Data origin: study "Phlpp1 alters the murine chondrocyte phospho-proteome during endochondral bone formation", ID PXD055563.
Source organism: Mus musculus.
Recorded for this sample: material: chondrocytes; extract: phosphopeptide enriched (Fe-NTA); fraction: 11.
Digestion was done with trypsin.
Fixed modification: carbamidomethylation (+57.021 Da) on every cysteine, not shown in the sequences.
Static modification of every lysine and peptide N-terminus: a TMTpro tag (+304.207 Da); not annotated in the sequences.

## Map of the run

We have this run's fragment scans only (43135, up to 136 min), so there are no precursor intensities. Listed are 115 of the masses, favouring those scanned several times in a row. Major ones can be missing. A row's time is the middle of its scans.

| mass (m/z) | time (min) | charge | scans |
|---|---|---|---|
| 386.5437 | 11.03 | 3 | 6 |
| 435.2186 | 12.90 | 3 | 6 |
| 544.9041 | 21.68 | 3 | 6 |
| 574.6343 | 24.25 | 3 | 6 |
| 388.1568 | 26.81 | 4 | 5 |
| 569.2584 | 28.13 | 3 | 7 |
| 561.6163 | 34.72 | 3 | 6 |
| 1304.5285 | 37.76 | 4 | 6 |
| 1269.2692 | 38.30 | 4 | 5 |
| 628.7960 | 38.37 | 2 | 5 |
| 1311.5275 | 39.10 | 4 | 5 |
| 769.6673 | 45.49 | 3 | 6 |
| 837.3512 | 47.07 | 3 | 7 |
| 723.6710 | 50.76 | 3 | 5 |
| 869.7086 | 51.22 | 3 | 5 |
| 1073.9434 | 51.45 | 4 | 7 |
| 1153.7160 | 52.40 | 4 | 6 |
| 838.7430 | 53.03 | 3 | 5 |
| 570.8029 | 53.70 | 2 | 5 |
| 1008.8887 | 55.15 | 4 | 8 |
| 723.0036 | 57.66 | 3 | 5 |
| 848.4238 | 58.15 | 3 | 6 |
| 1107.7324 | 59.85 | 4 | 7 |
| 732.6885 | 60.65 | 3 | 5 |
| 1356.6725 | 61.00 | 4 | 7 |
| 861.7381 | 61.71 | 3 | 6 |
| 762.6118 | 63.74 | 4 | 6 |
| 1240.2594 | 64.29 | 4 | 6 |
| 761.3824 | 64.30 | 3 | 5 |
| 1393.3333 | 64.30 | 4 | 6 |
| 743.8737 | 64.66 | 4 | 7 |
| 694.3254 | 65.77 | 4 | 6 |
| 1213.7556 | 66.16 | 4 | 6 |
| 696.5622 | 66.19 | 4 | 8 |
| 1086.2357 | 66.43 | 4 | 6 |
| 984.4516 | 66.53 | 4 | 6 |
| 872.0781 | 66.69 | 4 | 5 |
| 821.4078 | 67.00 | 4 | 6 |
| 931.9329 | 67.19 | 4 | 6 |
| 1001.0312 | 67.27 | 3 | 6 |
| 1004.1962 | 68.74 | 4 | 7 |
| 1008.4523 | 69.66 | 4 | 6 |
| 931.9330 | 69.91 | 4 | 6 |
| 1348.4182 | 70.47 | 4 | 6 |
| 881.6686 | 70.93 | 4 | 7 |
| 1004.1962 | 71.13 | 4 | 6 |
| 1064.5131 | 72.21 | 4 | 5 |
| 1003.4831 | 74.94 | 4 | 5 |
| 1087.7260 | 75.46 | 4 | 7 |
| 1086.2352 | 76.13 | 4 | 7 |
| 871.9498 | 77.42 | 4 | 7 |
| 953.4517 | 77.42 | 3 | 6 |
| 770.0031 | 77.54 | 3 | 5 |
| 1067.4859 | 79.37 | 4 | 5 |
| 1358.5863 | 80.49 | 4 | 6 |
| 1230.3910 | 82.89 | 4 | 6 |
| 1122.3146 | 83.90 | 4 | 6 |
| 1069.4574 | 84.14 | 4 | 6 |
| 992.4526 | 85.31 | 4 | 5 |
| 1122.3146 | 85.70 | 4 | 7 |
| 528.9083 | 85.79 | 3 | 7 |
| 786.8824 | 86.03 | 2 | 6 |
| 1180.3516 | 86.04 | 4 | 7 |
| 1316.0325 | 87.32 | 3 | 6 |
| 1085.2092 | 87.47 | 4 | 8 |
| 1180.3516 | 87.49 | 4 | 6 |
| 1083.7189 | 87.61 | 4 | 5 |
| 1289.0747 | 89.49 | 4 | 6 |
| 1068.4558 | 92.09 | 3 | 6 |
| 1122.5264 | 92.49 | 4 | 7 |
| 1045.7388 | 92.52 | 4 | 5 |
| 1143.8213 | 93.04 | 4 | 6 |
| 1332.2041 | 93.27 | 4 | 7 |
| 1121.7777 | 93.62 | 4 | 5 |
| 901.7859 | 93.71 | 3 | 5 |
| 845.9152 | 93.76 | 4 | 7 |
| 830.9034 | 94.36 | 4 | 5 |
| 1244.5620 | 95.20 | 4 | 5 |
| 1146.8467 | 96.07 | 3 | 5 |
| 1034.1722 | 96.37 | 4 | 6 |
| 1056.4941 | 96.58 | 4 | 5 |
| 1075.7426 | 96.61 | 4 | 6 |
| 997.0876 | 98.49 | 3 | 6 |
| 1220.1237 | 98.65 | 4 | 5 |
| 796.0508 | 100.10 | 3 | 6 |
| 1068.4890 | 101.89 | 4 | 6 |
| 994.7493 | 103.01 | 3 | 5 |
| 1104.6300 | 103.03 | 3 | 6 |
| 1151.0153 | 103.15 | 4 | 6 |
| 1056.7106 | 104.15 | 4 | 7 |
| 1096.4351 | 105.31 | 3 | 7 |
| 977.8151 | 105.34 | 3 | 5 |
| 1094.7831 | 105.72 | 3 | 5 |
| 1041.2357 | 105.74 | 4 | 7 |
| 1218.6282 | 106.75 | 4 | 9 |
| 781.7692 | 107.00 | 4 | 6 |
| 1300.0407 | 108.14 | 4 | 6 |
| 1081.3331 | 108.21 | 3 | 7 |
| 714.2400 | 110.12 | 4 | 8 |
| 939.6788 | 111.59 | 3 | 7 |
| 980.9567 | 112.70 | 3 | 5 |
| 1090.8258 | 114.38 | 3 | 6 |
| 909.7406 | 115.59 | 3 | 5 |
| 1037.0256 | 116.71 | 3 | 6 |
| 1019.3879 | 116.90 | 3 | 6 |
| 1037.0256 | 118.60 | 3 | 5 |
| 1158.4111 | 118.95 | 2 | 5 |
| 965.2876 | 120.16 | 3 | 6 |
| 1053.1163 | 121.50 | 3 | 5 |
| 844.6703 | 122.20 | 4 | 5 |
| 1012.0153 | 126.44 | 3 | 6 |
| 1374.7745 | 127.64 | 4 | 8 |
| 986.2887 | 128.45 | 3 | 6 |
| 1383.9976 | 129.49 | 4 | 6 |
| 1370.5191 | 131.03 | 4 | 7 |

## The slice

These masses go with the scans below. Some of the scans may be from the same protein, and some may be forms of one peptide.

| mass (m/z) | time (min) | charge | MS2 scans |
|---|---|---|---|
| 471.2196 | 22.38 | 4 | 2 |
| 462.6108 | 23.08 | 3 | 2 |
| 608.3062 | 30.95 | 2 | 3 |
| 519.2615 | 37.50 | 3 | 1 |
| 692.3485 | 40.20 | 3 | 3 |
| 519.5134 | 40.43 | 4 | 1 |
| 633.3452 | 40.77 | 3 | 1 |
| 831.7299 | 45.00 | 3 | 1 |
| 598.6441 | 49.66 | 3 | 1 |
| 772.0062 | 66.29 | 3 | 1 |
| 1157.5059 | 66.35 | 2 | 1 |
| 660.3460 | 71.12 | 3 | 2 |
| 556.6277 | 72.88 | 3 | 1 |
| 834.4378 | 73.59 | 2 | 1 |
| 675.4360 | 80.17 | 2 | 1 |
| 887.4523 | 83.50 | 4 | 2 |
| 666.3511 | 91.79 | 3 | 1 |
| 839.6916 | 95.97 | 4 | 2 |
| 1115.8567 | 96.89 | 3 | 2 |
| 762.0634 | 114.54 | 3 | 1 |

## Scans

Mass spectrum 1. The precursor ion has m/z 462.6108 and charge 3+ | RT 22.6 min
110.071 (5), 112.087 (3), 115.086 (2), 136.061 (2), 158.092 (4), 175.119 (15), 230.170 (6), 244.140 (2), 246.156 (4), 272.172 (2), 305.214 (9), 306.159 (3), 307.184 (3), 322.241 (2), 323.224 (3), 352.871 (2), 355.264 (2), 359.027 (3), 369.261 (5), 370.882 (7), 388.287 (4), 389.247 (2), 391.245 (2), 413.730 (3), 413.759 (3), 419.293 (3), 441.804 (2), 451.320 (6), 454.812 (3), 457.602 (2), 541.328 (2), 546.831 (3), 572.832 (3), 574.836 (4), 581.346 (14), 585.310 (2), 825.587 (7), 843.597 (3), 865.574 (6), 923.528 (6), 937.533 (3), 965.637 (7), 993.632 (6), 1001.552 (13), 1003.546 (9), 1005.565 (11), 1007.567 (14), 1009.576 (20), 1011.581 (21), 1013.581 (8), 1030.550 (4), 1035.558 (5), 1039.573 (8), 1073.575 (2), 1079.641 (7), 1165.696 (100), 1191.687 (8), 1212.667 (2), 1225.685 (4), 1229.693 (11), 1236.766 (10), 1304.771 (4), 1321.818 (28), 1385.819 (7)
Interpreted peaks:
175.119: y1 +R
306.159: y2 +M
369.261: b1^2 +K
865.574: b2 +Q
993.632: b4 +AG
158.092: y1-17
965.637: a4
1385.819: parent
112.087: Imm-R-17
305.214: intact tag
Call: KQAGSMR (confidence 0.70) or other (confidence 0.30)

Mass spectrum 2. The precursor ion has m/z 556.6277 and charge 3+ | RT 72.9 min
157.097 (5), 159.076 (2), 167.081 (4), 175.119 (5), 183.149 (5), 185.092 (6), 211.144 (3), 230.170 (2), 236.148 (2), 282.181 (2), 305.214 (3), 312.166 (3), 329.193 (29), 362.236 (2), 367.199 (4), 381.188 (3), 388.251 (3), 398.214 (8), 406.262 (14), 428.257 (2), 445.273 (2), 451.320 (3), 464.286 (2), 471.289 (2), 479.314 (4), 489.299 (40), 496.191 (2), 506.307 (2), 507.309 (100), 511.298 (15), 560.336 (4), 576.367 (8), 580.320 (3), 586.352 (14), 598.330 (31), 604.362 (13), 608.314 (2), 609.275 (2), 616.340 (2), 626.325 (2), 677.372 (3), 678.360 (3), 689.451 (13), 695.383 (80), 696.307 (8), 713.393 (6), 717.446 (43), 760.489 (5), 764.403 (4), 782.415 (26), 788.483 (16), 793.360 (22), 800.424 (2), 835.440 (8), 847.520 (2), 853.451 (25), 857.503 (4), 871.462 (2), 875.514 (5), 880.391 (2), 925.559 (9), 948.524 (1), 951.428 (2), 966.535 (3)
Interpreted peaks:
175.119: y1 +R
329.193: y3 +PG
496.191: y4 +S(ph)
609.275: y5 +L
696.307: y6 +S
793.360: y7 +P
880.391: y8 +S
951.428: y9 +A
406.262: b1 +T
507.309: b2 +T
604.362: b3 +P
717.446: b4 +L
788.483: b5 +A
875.514: b6 +S
312.166: y3-17
398.214: y4-98
511.298: y5-98
598.330: y6-98
695.383: y7-98
782.415: y8-98
853.451: y9-98
966.535: y10-98
489.299: b2-18
586.352: b3-18
857.503: b6-18
479.314: a2
576.367: a3
689.451: a4
760.489: a5
847.520: a6
157.097: SP-28 internal
159.076: AS internal
167.081: SP-18 internal
183.149: PL-28 internal
185.092: SP internal
211.144: PL internal
282.181: PLA internal
305.214: intact tag
Call: TTPLASPSLS(ph)PGR (confidence 0.99)

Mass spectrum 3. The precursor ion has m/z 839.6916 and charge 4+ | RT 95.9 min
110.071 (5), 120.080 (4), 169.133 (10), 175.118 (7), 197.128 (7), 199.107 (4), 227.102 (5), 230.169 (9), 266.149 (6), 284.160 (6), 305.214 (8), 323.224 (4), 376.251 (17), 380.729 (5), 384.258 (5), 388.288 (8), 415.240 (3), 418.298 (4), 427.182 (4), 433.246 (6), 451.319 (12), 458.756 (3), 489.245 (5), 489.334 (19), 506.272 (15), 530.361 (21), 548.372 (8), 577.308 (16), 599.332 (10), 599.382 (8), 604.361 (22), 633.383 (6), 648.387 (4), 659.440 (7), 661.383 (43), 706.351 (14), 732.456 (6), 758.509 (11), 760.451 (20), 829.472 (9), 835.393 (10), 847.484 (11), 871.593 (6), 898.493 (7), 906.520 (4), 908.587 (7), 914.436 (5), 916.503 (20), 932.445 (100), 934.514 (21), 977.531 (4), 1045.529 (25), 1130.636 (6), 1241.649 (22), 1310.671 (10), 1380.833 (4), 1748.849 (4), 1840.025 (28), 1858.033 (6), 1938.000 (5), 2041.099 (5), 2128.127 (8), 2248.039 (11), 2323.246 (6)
Interpreted peaks:
175.118: y1 +R
506.272: y4 +PFS
577.308: y5 +A
706.351: y6 +E
835.393: y7 +E
932.445: y8 +P
1045.529: y9 +L
1241.649: y11 +PV
1858.033: y14 +PKS
376.251: b1 +A
489.334: b2 +L
604.361: b3 +N(deam)
661.383: b4 +G
760.451: b5 +V
847.484: b6 +S
934.514: b7 +S
1130.636: b9 +PV
489.245: y4-17
914.436: y8-18
1310.671: y12-18
1840.025: y14-18
977.531: y15-18^2
2041.099: y16-18
2128.127: y17-98
829.472: b6-18
916.503: b7-18
732.456: a5
906.520: a7
169.133: PV-28 internal
197.128: PV internal
199.107: PE-28 internal
227.102: PE internal
266.149: SPV-18 internal
284.160: SPV internal
427.182: PEEA internal
530.361: PK internal
120.080: Imm-F
305.214: intact tag
Call: ALN(deam)GVSSPVS(ph)SNPKSPVLPEEAPFSR (confidence 0.90)

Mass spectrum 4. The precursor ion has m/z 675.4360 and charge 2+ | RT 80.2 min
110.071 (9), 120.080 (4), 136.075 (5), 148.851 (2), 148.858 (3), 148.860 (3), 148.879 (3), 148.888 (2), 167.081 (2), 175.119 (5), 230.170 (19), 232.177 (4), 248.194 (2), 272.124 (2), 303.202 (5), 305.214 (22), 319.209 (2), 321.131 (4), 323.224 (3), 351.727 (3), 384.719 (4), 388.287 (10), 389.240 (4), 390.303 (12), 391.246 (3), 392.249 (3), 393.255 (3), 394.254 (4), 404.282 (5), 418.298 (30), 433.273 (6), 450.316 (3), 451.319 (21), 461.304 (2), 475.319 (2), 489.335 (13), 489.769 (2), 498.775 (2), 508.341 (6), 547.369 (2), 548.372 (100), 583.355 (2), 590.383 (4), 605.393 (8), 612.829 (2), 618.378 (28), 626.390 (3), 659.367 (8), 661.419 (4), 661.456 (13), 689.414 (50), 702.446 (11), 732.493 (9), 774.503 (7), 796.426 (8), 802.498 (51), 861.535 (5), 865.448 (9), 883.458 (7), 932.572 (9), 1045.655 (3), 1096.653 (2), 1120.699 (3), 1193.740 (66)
Interpreted peaks:
451.319: y1 +K
548.372: y2 +P
661.456: y3 +L
732.493: y4 +A
861.535: y5 +E
932.572: y6 +A
418.298: b1 +L
489.335: b2 +A
618.378: b3 +E
689.414: b4 +A
802.498: b5 +L
390.303: a1
590.383: a3
661.419: a4
774.503: a5
272.124: AEA internal
305.214: intact tag
Call: LAEALPK (confidence 0.99)

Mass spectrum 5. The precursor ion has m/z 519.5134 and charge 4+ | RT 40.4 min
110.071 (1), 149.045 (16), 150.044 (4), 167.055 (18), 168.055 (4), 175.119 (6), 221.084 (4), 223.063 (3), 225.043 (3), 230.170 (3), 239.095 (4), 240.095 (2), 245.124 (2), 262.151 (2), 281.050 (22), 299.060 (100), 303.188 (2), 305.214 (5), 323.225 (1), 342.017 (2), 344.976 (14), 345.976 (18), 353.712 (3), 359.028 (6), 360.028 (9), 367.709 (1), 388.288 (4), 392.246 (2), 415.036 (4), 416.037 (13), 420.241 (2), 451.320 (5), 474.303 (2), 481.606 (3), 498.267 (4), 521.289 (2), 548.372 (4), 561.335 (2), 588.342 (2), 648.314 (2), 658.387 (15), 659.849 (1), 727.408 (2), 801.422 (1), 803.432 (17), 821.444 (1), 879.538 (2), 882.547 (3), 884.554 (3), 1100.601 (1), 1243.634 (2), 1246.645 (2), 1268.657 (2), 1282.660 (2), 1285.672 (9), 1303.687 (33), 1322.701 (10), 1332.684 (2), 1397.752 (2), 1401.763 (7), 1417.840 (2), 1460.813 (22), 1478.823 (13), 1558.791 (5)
Interpreted peaks:
175.119: y1 +R
498.267: y4 +PPE
420.241: b1 +D
521.289: b2 +T
392.246: a1
305.214: intact tag
Call: DTESGKSPS(ph)PPER (confidence 0.60) or DTESGKS(ph)PSPPER (confidence 0.25) or other (confidence 0.15)
The site of the modification is ambiguous.

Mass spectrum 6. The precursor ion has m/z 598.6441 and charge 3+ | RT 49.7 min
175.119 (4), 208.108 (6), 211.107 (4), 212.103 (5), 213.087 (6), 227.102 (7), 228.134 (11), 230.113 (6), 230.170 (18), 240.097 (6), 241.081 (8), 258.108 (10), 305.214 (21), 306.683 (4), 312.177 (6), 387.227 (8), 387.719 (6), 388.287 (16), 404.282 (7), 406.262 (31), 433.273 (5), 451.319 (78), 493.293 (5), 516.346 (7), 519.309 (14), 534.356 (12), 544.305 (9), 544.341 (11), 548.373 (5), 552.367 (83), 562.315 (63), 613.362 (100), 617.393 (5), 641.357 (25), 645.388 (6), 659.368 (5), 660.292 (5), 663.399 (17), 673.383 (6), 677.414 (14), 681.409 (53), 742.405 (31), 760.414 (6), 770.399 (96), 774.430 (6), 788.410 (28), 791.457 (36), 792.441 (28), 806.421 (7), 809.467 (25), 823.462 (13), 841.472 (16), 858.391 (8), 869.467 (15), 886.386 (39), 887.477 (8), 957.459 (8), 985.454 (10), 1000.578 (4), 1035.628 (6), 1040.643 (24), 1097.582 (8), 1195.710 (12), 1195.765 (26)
Interpreted peaks:
451.319: y1 +K
552.367: y2 +T
681.409: y3 +E
809.467: y4 +Q
406.262: b1 +T
493.293: b2 +S
660.292: b3 +S(ph)
886.386: b5 +PE
985.454: b6 +V
534.356: y2-18
663.399: y3-18
791.457: y4-18
792.441: y4-17
562.315: b3-98
659.368: b4-98
788.410: b5-98
887.477: b6-98
858.391: a5
957.459: a6
227.102: PE internal
228.134: VQ internal
230.113: QE-28 internal
240.097: QE-18 internal
258.108: QE internal
305.214: intact tag
Call: TSS(ph)PEVQETK (confidence 0.95)

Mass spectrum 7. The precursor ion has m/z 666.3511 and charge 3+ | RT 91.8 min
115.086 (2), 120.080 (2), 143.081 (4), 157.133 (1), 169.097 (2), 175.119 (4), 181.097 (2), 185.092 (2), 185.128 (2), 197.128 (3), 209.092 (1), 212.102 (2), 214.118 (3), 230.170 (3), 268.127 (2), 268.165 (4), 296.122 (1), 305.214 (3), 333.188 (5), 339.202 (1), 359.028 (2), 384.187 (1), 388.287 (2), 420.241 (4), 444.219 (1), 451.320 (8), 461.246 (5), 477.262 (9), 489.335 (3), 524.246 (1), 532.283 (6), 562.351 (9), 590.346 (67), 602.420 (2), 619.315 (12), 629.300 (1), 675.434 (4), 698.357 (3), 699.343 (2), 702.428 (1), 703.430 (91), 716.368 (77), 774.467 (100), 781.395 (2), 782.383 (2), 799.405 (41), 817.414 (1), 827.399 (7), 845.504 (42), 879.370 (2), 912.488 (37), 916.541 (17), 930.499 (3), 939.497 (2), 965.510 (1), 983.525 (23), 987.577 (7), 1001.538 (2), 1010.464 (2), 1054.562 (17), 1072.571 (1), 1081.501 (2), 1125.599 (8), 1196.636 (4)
Interpreted peaks:
175.119: y1 +R
333.188: y3 +GT
461.246: y4 +Q
532.283: y5 +A
619.315: y6 +S
716.368: y7 +P
1010.464: y9 +LT(ph)
1081.501: y10 +A
420.241: b1 +D
477.262: b2 +G
590.346: b3 +L
703.430: b4 +L
774.467: b5 +A
845.504: b6 +A
916.541: b7 +A
987.577: b8 +A
444.219: y4-17
698.357: y7-18
699.343: y7-17
799.405: y8-98
879.370: y8-18
912.488: y9-98
983.525: y10-98
1054.562: y11-98
1125.599: y12-98
1196.636: y13-98
562.351: a3
675.434: a4
115.086: AA-28 internal
143.081: AA internal
157.133: LA-28 internal
185.092: PS internal
185.128: LA internal
214.118: AAA internal
384.187: PSAQ internal
305.214: intact tag
Call: DGLLAAAALT(ph)PSAQGTR (confidence 0.99)

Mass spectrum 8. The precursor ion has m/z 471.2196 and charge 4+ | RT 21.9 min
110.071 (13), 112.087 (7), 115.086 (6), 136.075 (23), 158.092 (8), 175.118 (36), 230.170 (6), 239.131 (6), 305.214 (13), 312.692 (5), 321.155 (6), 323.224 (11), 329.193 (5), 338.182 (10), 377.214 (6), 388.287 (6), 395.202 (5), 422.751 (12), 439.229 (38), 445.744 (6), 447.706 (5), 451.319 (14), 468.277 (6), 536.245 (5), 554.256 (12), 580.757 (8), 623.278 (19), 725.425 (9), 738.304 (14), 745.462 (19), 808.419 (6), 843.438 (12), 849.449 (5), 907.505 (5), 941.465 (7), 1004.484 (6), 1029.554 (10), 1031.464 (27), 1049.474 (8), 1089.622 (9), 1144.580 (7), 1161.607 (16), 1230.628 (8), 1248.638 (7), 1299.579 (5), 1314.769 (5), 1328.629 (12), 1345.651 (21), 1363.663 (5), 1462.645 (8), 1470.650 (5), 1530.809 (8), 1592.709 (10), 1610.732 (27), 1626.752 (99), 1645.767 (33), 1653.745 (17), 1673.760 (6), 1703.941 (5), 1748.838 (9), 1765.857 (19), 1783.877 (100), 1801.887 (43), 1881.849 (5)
Interpreted peaks:
175.118: y1 +R
338.182: y2 +Y
439.229: y3 +T
554.256: y4 +D
468.277: b1 +Y
312.692: b2^2 +R
377.214: b3^2 +E
445.744: b4^2 +H
1161.607: b6 +RD
158.092: y1-17
321.155: y2-17
536.245: y4-18
623.278: y5-98
738.304: y6-98
447.706: y7-98^2
1031.464: y8-98
580.757: y9-98^2
1029.554: b5-17
1144.580: b6-17
1230.628: b7-98
1345.651: b8-98
725.425: a3
1881.849: parent
110.071: Imm-H
112.087: Imm-R-17
136.075: Imm-Y
305.214: intact tag
Call: YREHRDS(ph)DTYR (confidence 0.99)

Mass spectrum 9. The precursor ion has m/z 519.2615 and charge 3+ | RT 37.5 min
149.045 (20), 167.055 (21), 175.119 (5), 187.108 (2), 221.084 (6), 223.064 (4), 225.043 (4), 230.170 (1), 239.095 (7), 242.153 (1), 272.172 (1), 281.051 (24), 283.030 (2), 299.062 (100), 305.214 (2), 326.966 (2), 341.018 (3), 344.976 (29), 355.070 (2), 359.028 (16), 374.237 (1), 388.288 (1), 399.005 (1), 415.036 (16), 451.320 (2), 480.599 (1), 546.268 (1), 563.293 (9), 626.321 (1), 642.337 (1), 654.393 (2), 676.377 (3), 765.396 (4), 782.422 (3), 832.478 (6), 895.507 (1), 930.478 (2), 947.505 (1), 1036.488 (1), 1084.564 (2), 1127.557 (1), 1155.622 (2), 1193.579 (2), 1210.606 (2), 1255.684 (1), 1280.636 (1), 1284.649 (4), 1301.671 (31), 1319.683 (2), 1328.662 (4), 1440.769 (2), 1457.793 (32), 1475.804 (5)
Interpreted peaks:
175.119: y1 +R
563.293: y4 +PYQ
676.377: y5 +I
832.478: y6 +R
947.505: y7 +D
1084.564: y8 +H
546.268: y4-17
930.478: y7-17
626.321: b3-98
782.422: b4-98
895.507: b5-98
1155.622: b7-98
305.214: intact tag
Call: S(ph)HDRIPYQR (confidence 0.90)

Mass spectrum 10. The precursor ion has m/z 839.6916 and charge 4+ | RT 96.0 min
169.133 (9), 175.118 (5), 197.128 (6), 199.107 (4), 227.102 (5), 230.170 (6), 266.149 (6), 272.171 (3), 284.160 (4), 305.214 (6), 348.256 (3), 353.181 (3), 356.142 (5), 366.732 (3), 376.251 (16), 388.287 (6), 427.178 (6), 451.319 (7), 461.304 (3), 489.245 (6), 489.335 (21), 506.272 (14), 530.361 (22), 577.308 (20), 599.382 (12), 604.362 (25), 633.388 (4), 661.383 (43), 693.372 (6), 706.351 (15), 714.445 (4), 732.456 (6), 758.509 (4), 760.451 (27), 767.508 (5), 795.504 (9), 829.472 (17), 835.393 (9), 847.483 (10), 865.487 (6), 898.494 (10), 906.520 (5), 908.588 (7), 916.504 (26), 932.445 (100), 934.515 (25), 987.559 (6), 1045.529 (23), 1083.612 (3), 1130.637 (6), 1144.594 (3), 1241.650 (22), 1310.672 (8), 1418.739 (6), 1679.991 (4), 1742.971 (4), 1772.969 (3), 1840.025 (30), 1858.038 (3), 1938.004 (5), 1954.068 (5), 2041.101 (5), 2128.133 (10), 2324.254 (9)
The same precursor as scan 3 and at about the same time. A modification may sit on another residue here, which would move the fragments between the two sites. Shared peaks include that scan's y1, y4, y5, y6, y7, y8, y9 and y11.
Interpreted peaks:
175.118: y1 +R
506.272: y4 +PFS
577.308: y5 +A
706.351: y6 +E
835.393: y7 +E
932.445: y8 +P
1045.529: y9 +L
1144.594: y10 +V
1241.650: y11 +P
1938.004: y14 +PKS(ph)
376.251: b1 +A
489.335: b2 +L
604.362: b3 +N(deam)
661.383: b4 +G
760.451: b5 +V
847.483: b6 +S
934.515: b7 +S
1130.637: b9 +PV
1418.739: b12 +SSN
489.245: y4-17
1310.672: y12-98
1742.971: y13-98
1840.025: y14-98
1954.068: y15-98
2041.101: y16-98
2128.133: y17-98
2324.254: y19-98
829.472: b6-18
916.504: b7-18
348.256: a1
633.388: a4
732.456: a5
906.520: a7
169.133: PV-28 internal
197.128: PV internal
199.107: PE-28 internal
227.102: PE internal
266.149: SPV-18 internal
284.160: SPV internal
356.142: PEE internal
530.361: PK internal
305.214: intact tag
Call: ALN(deam)GVSSPVSSNPKS(ph)PVLPEEAPFSR (confidence 0.90)

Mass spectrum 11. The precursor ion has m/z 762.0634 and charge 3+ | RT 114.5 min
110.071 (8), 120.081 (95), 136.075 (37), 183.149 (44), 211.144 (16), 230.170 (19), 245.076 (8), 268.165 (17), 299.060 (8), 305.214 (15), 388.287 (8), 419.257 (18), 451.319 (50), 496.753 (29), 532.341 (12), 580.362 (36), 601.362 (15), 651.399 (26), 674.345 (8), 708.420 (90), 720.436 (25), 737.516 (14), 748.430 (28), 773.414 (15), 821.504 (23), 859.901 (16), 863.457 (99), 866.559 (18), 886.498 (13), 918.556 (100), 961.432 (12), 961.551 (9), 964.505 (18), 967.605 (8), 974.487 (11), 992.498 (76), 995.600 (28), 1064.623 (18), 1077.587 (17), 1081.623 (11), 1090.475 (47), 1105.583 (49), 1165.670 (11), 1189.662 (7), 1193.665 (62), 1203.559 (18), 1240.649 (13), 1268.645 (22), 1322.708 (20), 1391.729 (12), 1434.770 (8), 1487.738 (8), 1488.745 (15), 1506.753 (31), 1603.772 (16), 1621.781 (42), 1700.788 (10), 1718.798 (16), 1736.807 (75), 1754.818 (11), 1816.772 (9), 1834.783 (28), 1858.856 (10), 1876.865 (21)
Interpreted peaks:
451.319: y1 +K
580.362: y2 +E
651.399: y3 +A
708.420: y4 +G
821.504: y5 +L
918.556: y6 +P
1081.623: y7 +Y
419.257: b1 +N
532.341: b2 +L
961.432: b5 +S(ph)FD
1090.475: b6 +E
1203.559: b7 +L
601.362: b3-98
748.430: b4-98
863.457: b5-98
992.498: b6-98
1105.583: b7-98
1268.645: b8-98
183.149: PL-28 internal
211.144: PL internal
245.076: DE internal
268.165: PLG internal
120.081: Imm-F
136.075: Imm-Y
305.214: intact tag
Call: NLS(ph)FDELYPLGAEK (confidence 0.99)

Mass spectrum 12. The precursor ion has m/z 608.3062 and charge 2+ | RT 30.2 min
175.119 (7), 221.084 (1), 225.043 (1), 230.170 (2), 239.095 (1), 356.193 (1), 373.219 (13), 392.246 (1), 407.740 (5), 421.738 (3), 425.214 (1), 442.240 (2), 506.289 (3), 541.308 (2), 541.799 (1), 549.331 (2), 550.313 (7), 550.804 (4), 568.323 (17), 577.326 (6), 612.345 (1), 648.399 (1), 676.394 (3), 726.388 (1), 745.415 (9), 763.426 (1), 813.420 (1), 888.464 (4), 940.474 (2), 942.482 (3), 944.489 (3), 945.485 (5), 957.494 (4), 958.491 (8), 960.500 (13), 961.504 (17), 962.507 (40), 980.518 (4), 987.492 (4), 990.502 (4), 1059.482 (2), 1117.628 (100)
Interpreted peaks:
175.119: y1 +R
373.219: y3 +PT
392.246: b1 +S
506.289: b2 +N
577.326: b3 +A
676.394: b4 +V
356.193: y3-17
442.240: y4-98
541.308: y5-98
612.345: y6-98
726.388: y7-98
745.415: b5-98
549.331: a3
648.399: a4
Call: SNAVS(ph)PTR (confidence 0.99)

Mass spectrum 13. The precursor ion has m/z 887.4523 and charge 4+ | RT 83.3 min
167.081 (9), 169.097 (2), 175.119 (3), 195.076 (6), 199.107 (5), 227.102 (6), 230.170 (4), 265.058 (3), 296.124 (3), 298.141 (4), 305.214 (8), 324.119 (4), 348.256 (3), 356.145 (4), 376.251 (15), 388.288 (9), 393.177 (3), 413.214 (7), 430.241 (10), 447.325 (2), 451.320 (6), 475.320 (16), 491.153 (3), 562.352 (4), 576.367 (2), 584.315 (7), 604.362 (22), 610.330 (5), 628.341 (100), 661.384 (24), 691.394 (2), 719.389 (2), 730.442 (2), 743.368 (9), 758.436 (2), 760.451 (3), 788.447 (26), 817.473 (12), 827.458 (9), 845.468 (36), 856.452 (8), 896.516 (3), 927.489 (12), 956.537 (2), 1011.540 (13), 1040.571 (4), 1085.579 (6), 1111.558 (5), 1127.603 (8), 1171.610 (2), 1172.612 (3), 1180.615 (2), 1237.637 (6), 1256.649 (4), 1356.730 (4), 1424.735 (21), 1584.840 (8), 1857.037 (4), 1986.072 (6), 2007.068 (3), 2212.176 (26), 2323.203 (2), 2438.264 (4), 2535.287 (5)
Interpreted peaks:
175.119: y1 +R
430.241: y4 +PGT
628.341: y6 +PT
743.368: y7 +D
856.452: y8 +I
927.489: y9 +A
1040.571: y10 +L
1127.603: y11 +S
1256.649: y12 +E
1424.735: y14 +PA
1857.037: y15 +K
1986.072: y16 +E
2212.176: y18 +PE
2438.264: y20 +PE
376.251: b1 +A
475.320: b2 +V
604.362: b3 +E
661.384: b4 +G
758.436: b5 +P
845.468: b6 +S
413.214: y4-17
610.330: y6-18
2323.203: y19-18
827.458: b6-18
1011.540: b8-98
1237.637: b10-98
348.256: a1
447.325: a2
576.367: a3
730.442: a5
817.473: a6
169.097: PA internal
199.107: PT internal
227.102: PE internal
265.058: PS(ph) internal
298.141: PAE internal
356.145: EPE internal
491.153: PS(ph)PE internal
562.352: EK internal
691.394: EEK internal
788.447: PEEK internal
956.537: PEEKPA internal
305.214: intact tag
Call: AVEGPSPS(ph)PEPEEKPAESLAIDPTPGTR (confidence 0.95)

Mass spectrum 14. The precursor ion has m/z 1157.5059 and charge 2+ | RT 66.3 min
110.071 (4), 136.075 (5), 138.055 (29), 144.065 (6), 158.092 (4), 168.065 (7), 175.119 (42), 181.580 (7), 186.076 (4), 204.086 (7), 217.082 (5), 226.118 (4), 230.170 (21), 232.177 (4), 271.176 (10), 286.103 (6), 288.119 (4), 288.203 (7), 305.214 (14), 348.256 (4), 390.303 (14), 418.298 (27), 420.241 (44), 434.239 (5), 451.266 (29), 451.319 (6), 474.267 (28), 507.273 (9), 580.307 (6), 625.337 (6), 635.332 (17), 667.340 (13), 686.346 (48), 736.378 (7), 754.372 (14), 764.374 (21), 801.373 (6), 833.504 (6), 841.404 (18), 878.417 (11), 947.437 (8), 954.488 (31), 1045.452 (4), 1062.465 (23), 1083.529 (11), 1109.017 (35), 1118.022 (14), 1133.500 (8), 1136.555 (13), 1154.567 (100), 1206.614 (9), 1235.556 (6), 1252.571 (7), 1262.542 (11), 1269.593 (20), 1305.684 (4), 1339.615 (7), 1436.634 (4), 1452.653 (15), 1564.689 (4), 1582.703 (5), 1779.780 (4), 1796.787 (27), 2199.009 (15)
Interpreted peaks:
175.119: y1 +R
288.203: y2 +I
451.266: y3 +Y
580.307: y4 +E
667.340: y5 +S
754.372: y6 +S
841.404: y7 +S
954.488: y8 +L
1083.529: y9 +E
1154.567: y10 +A
1269.593: y11 +D
420.241: b1 +D
507.273: b2 +S
635.332: b3 +Q
764.374: b4 +E
878.417: b5 +N
158.092: y1-17
271.176: y2-17
434.239: y3-17
1136.555: y10-18
1252.571: y11-17
1452.653: y13-98
1796.787: y16-98
947.437: b6-98
1062.465: b7-98
1133.500: b8-98
1262.542: b9-98
736.378: a4
217.082: SE internal
136.075: Imm-Y
305.214: intact tag
Call: DSQENS(ph)DAELSSSEYIR (confidence 0.99)

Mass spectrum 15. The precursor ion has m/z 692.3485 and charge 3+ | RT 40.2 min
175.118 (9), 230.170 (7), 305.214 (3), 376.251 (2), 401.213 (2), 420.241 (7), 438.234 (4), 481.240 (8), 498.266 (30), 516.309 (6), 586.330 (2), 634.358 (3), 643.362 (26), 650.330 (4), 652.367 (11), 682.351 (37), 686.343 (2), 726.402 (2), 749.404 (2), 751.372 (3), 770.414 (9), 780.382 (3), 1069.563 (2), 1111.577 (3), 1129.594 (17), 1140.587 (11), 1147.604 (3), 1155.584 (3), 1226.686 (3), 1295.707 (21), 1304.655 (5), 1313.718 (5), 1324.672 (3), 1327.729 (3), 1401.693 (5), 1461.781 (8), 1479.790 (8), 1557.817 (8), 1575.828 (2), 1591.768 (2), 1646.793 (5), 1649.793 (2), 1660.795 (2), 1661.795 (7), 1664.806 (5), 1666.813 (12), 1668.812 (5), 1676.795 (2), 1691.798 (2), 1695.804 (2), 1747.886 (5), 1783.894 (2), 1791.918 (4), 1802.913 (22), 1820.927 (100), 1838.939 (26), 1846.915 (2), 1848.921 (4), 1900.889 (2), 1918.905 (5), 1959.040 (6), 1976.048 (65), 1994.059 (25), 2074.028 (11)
Interpreted peaks:
175.118: y1 +R
401.213: y3 +PE
498.266: y4 +P
682.351: y6 +PS
420.241: b1 +D
650.330: b3 +TE
1226.686: b6 +SGK
481.240: y4-17
751.372: y7-98
1327.729: y10-98
1557.817: y12-98
1295.707: b7-98
1479.790: b9-98
780.382: b9-18^2
686.343: parent-18^3
305.214: intact tag
Call: DTESGKS(ph)PSPPER (confidence 0.95)

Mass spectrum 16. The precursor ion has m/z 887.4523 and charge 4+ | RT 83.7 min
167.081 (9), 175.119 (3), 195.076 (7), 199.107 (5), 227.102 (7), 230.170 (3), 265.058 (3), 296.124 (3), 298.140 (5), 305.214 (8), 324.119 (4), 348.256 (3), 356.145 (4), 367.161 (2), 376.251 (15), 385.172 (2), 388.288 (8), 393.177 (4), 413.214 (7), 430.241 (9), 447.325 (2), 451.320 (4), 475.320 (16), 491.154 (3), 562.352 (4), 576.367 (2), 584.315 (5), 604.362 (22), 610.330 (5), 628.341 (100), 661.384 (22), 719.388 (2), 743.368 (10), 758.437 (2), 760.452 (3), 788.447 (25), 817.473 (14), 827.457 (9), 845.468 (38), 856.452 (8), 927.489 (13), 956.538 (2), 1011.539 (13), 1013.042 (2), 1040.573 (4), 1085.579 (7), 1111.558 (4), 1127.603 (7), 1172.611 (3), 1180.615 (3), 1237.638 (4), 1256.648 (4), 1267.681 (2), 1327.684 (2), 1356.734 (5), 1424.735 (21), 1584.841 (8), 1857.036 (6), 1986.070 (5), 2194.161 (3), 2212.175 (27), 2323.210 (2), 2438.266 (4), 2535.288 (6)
Same precursor as scan 13 and at about the same time. Shared peaks include that scan's y10, y11, y12, y14, y15, y16, y18 and y20.
Interpreted peaks:
175.119: y1 +R
430.241: y4 +PGT
628.341: y6 +PT
743.368: y7 +D
856.452: y8 +I
927.489: y9 +A
1040.573: y10 +L
1127.603: y11 +S
1256.648: y12 +E
1327.684: y13 +A
1424.735: y14 +P
1857.036: y15 +K
1986.070: y16 +E
2212.175: y18 +PE
2438.266: y20 +PE
376.251: b1 +A
475.320: b2 +V
604.362: b3 +E
661.384: b4 +G
758.437: b5 +P
845.468: b6 +S
413.214: y4-17
610.330: y6-18
2194.161: y18-18
2323.210: y19-18
827.457: b6-18
1011.539: b8-98
1237.638: b10-98
1013.042: b14-98^2
348.256: a1
447.325: a2
576.367: a3
817.473: a6
199.107: PT internal
227.102: PE internal
265.058: PS(ph) internal
298.140: PAE internal
356.145: EPE internal
385.172: PAES internal
491.154: PS(ph)PE internal
562.352: EK internal
788.447: PEEK internal
956.538: PEEKPA internal
305.214: intact tag
Call: AVEGPSPS(ph)PEPEEKPAESLAIDPTPGTR (confidence 0.95)

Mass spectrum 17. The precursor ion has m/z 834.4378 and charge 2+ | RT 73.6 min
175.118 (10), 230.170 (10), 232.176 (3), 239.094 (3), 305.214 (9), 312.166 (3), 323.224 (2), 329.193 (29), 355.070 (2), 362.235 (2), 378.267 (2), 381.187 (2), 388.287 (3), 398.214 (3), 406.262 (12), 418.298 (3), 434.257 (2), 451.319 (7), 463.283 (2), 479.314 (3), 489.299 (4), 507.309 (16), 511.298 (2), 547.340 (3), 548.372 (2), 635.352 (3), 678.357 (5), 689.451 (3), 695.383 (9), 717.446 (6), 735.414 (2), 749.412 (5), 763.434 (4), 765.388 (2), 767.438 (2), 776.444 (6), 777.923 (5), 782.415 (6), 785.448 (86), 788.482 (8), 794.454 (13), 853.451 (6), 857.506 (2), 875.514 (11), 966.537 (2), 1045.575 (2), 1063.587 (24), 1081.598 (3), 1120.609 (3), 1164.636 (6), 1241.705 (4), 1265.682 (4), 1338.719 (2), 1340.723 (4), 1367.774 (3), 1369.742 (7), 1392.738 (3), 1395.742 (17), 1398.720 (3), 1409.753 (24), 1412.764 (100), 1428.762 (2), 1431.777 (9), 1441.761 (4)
Same neutral mass as scan 2, in a different charge state. The peaks in common include scan 2's b1, b2, b4, b5, b6, y1 and y3.
Interpreted peaks:
175.118: y1 +R
329.193: y3 +PG
406.262: b1 +T
507.309: b2 +T
717.446: b4 +PL
788.482: b5 +A
875.514: b6 +S
312.166: y3-17
398.214: y4-98
511.298: y5-98
695.383: y7-98
782.415: y8-98
853.451: y9-98
966.537: y10-98
1063.587: y11-98
1164.636: y12-98
489.299: b2-18
857.506: b6-18
1241.705: b10-98
378.267: a1
479.314: a2
689.451: a4
785.448: parent-98^2
305.214: intact tag
Call: TTPLASPSLS(ph)PGR (confidence 0.98)

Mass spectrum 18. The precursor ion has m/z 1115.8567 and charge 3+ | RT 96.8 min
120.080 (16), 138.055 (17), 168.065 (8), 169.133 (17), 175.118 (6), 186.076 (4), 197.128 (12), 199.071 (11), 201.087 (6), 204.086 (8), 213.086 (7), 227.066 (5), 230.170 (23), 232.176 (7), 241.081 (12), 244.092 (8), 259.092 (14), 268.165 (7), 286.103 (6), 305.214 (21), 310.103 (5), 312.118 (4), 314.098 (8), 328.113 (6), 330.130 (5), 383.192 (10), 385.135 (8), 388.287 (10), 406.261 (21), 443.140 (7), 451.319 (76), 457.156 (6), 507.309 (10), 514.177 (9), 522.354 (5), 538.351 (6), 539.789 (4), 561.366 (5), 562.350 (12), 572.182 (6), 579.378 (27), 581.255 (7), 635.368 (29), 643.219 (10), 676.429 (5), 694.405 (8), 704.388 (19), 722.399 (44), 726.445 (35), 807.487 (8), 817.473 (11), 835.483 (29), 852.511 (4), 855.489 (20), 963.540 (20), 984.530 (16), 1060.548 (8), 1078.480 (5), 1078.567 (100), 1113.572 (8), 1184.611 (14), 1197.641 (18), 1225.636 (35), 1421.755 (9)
Interpreted peaks:
451.319: y1 +K
579.378: y2 +Q
726.445: y3 +F
855.489: y4 +E
984.530: y5 +E
1113.572: y6 +E
1184.611: y7 +A
406.261: b1 +T
507.309: b2 +T
635.368: b3 +Q
722.399: b4 +S
835.483: b5 +L
963.540: b6 +Q
1078.567: b7 +D
1225.636: b8 +F
1421.755: b10 +PV
561.366: y2-18
562.350: y2-17
704.388: b4-18
817.473: b5-18
1060.548: b7-18
694.405: a4
807.487: a5
1197.641: a8
169.133: PV-28 internal
197.128: PV internal
201.087: EA internal
241.081: EE-18 internal
244.092: QD internal
259.092: EE internal
268.165: PVA internal
312.118: EEA-18 internal
330.130: EEA internal
383.192: PVAD internal
120.080: Imm-F
305.214: intact tag
Call: TTQSLQDFPVADS(ph)EEEAEEEFQK (confidence 0.99)

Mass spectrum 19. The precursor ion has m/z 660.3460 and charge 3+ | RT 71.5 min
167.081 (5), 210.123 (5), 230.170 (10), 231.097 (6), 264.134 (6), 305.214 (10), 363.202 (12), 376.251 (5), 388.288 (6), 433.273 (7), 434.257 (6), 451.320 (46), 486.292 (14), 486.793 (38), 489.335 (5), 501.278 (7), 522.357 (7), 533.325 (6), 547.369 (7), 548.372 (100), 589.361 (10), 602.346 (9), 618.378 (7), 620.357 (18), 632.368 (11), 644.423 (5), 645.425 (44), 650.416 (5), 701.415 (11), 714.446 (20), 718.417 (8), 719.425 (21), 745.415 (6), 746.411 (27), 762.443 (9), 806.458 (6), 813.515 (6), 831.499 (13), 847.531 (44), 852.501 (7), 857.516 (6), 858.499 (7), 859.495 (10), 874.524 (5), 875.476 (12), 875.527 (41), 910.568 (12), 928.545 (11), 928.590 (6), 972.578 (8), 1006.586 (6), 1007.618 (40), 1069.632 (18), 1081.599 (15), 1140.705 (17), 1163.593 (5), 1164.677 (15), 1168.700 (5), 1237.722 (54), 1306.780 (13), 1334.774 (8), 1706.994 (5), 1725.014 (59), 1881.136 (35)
Interpreted peaks:
451.320: y1 +K
548.372: y2 +P
806.458: y4 +EE
434.257: b1 +E
533.325: b2 +V
620.357: b3 +S
719.425: b4 +V
602.346: b3-18
701.415: b4-18
875.476: b6-98
305.214: intact tag
Call: EVSVS(ph)SVTEEPK (confidence 0.45) or EVSVSS(ph)VTEEPK (confidence 0.40) or EVSVSSVT(ph)EEPK (confidence 0.15)
The site of the modification is ambiguous.
Likely co-fragmented peptide: GAAQNIIPASTGAAK, 3+, precursor 660.06. Ions: b2 433.273, y2 522.357, b4 632.368, y4 650.416, b5 746.411, b6 859.495, b7 972.578, y8 1006.586, b8 1069.632

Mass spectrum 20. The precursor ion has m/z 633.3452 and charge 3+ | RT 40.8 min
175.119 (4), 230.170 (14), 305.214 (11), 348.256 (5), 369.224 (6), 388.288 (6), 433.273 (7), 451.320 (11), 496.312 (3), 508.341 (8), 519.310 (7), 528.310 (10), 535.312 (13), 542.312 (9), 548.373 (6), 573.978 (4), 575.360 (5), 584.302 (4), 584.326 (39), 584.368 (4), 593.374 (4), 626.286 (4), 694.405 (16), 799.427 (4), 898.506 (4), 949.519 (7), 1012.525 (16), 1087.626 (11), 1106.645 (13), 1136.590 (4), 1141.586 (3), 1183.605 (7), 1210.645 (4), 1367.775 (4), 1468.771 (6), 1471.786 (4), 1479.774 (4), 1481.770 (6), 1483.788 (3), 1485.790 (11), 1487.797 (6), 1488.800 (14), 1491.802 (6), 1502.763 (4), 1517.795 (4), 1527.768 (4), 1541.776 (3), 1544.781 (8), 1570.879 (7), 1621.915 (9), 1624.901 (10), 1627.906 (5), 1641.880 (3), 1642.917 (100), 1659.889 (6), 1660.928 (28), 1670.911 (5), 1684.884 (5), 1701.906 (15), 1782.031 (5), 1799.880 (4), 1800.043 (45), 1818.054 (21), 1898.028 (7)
Interpreted peaks:
451.320: y1 +K
508.341: y2 +G
694.405: y4 +GE
433.273: b1 +Q
1367.775: y8-98
496.312: b4-98^2
1106.645: b5-98
949.519: parent^2
1898.028: parent
305.214: intact tag
Call: QGKS(ph)DGEGK (confidence 0.90)

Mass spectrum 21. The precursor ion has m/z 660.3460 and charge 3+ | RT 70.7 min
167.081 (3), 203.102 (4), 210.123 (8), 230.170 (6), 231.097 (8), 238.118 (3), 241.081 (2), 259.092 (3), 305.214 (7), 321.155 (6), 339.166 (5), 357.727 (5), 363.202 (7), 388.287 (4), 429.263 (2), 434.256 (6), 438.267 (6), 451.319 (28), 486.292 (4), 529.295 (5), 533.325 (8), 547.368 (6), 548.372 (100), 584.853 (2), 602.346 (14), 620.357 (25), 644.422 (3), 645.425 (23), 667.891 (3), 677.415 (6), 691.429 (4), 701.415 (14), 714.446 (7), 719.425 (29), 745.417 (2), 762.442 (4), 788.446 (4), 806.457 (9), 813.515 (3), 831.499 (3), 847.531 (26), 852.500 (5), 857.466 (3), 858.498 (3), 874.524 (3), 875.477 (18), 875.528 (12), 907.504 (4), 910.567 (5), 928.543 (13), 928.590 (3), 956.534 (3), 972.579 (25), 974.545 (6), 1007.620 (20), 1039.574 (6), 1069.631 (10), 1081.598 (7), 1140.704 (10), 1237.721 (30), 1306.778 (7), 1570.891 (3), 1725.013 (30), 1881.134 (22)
Interpreted peaks:
451.319: y1 +K
548.372: y2 +P
677.415: y3 +E
907.504: y5 +TE
434.256: b1 +E
533.325: b2 +V
620.357: b3 +S
719.425: b4 +V
806.457: b5 +S
602.346: b3-18
701.415: b4-18
788.446: b5-18
875.477: b6-98
974.545: b7-98
691.429: a4
203.102: TE-28 internal
231.097: TE internal
241.081: EE-18 internal
259.092: EE internal
305.214: intact tag
Call: EVSVSS(ph)VTEEPK (confidence 0.55) or EVSVS(ph)SVTEEPK (confidence 0.40)
The site of the modification is ambiguous.

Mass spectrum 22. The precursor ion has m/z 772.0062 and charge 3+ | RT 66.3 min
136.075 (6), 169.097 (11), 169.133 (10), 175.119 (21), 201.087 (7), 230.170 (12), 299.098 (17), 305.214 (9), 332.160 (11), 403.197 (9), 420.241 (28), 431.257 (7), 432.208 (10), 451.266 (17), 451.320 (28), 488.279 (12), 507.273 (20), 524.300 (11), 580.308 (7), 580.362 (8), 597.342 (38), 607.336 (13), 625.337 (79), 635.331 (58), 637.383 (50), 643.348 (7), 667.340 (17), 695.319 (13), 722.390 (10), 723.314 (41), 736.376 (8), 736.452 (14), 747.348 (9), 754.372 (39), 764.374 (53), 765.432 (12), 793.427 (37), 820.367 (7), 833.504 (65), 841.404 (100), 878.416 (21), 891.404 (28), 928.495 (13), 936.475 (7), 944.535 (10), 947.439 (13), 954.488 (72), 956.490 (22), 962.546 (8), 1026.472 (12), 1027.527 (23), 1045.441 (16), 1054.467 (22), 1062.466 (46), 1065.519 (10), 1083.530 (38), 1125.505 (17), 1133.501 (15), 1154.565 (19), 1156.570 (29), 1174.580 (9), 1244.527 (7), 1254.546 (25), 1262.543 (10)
Same neutral mass as scan 14, in a different charge state and at about the same time. Shared peaks include scan 14's y3, y4, y5, y6, y7, y8, y9 and y10.
Interpreted peaks:
175.119: y1 +R
451.266: y3 +YI
580.308: y4 +E
667.340: y5 +S
754.372: y6 +S
841.404: y7 +S
954.488: y8 +L
1083.530: y9 +E
1154.565: y10 +A
420.241: b1 +D
507.273: b2 +S
635.331: b3 +Q
764.374: b4 +E
878.416: b5 +N
936.475: y8-18
1065.519: y9-18
747.348: b4-17
947.439: b6-98
1062.466: b7-98
1133.501: b8-98
1262.543: b9-98
607.336: a3
736.376: a4
201.087: AE internal
136.075: Imm-Y
305.214: intact tag
Call: DSQENS(ph)DAELSSSEYIR (confidence 0.99)

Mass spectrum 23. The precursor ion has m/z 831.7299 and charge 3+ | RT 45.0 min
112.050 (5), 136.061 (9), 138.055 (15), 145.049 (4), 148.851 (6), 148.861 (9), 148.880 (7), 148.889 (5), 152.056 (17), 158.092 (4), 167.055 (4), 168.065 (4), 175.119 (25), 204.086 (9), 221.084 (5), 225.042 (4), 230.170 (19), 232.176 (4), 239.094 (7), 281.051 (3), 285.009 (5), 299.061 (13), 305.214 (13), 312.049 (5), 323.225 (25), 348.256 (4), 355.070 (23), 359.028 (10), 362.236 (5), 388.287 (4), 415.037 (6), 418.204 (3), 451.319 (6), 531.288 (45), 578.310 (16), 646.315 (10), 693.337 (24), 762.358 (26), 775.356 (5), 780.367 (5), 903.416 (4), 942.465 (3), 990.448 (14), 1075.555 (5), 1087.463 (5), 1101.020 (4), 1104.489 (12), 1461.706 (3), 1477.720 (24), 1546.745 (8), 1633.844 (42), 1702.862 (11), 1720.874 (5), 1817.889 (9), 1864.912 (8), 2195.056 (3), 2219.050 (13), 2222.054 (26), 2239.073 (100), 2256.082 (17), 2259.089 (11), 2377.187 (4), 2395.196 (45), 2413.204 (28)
Interpreted peaks:
175.119: y1 +R
418.204: y3 +QD
531.288: y4 +L
646.315: y5 +D
775.356: y6 +E
903.416: y7 +Q
990.448: y8 +S
1104.489: y9 +N
1633.844: y11 +PK
362.236: b1 +G
578.310: b3 +TD
693.337: b4 +D
158.092: y1-17
1087.463: y9-17
1702.862: y12-98
1817.889: y13-98
762.358: b5-98
1864.912: b12-98
305.214: intact tag
Call: GTDDS(ph)PKNSQEDLQDR (confidence 0.99)

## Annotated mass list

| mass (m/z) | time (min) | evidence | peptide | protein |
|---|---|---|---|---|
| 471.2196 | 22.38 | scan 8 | YREHRDS(ph)DTYR | Clk3 |
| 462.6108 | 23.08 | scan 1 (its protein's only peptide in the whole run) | KQAGSMR (uncertain) | Ccdc168, if the peptide is right (rests on one peptide) |
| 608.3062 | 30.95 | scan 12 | SNAVS(ph)PTR | Larp4 |
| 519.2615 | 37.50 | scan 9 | S(ph)HDRIPYQR | Clk3 |
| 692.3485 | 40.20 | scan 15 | DTESGKS(ph)PSPPER | Champ1 |
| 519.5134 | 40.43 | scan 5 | DTESGKSPS(ph)PPER (site uncertain) | Champ1 |
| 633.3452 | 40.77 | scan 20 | QGKS(ph)DGEGK | Tceal3 (or a close relative) |
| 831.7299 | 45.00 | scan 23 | GTDDS(ph)PKNSQEDLQDR | Tceal3 (or a close relative) |
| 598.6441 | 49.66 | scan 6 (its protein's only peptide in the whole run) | TSS(ph)PEVQETK | Ercc4 (rests on one peptide) |
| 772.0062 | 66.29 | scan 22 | DSQENS(ph)DAELSSSEYIR | Champ1 |
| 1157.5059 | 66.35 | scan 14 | DSQENS(ph)DAELSSSEYIR | Champ1 |
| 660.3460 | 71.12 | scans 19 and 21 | EVSVSS(ph)VTEEPK (site uncertain) | Ahctf1 |
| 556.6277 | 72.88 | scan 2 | TTPLASPSLS(ph)PGR | Ahctf1 |
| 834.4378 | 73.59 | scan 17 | TTPLASPSLS(ph)PGR | Ahctf1 |
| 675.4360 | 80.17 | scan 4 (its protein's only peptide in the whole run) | LAEALPK | Btf3 (rests on one peptide) |
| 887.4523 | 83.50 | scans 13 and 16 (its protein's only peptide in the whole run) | AVEGPSPS(ph)PEPEEKPAESLAIDPTPGTR | Rreb1 (rests on one peptide) |
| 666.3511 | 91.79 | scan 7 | DGLLAAAALT(ph)PSAQGTR | Ahctf1 |
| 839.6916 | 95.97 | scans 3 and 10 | ALN(deam)GVSSPVSSNPKS(ph)PVLPEEAPFSR | Ppp1r12c |
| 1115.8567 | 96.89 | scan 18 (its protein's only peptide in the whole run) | TTQSLQDFPVADS(ph)EEEAEEEFQK | Tfip11 (rests on one peptide) |
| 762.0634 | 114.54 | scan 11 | NLS(ph)FDELYPLGAEK | Ahctf1 |

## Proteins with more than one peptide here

- Scans 2, 7, 11, 17, 19 and 21: 4 peptides of Protein ELYS (Ahctf1, Q8CJF7). These scans cover residues 1209-1221, 1539-1552, 1926-1937 and 2058-2074 of its 2243 residues.
- Scans 5, 14, 15 and 22: 2 peptides of Chromosome alignment-maintaining phosphoprotein 1 (Champ1, Q8K327). These scans cover residues 102-114 and 612-628 of its 802 residues.
- Scans 8 and 9: 2 peptides of Dual specificity protein kinase CLK3 (Clk3, O35492). These scans cover residues 51-59 and 61-71 of its 490 residues.
- Scans 20 and 23: 2 peptides of Transcription elongation factor A protein-like 3 (Tceal3, Q8R0A5). These scans cover residues 68-76 and 116-131 of its 200 residues. Each could also come from a close relative.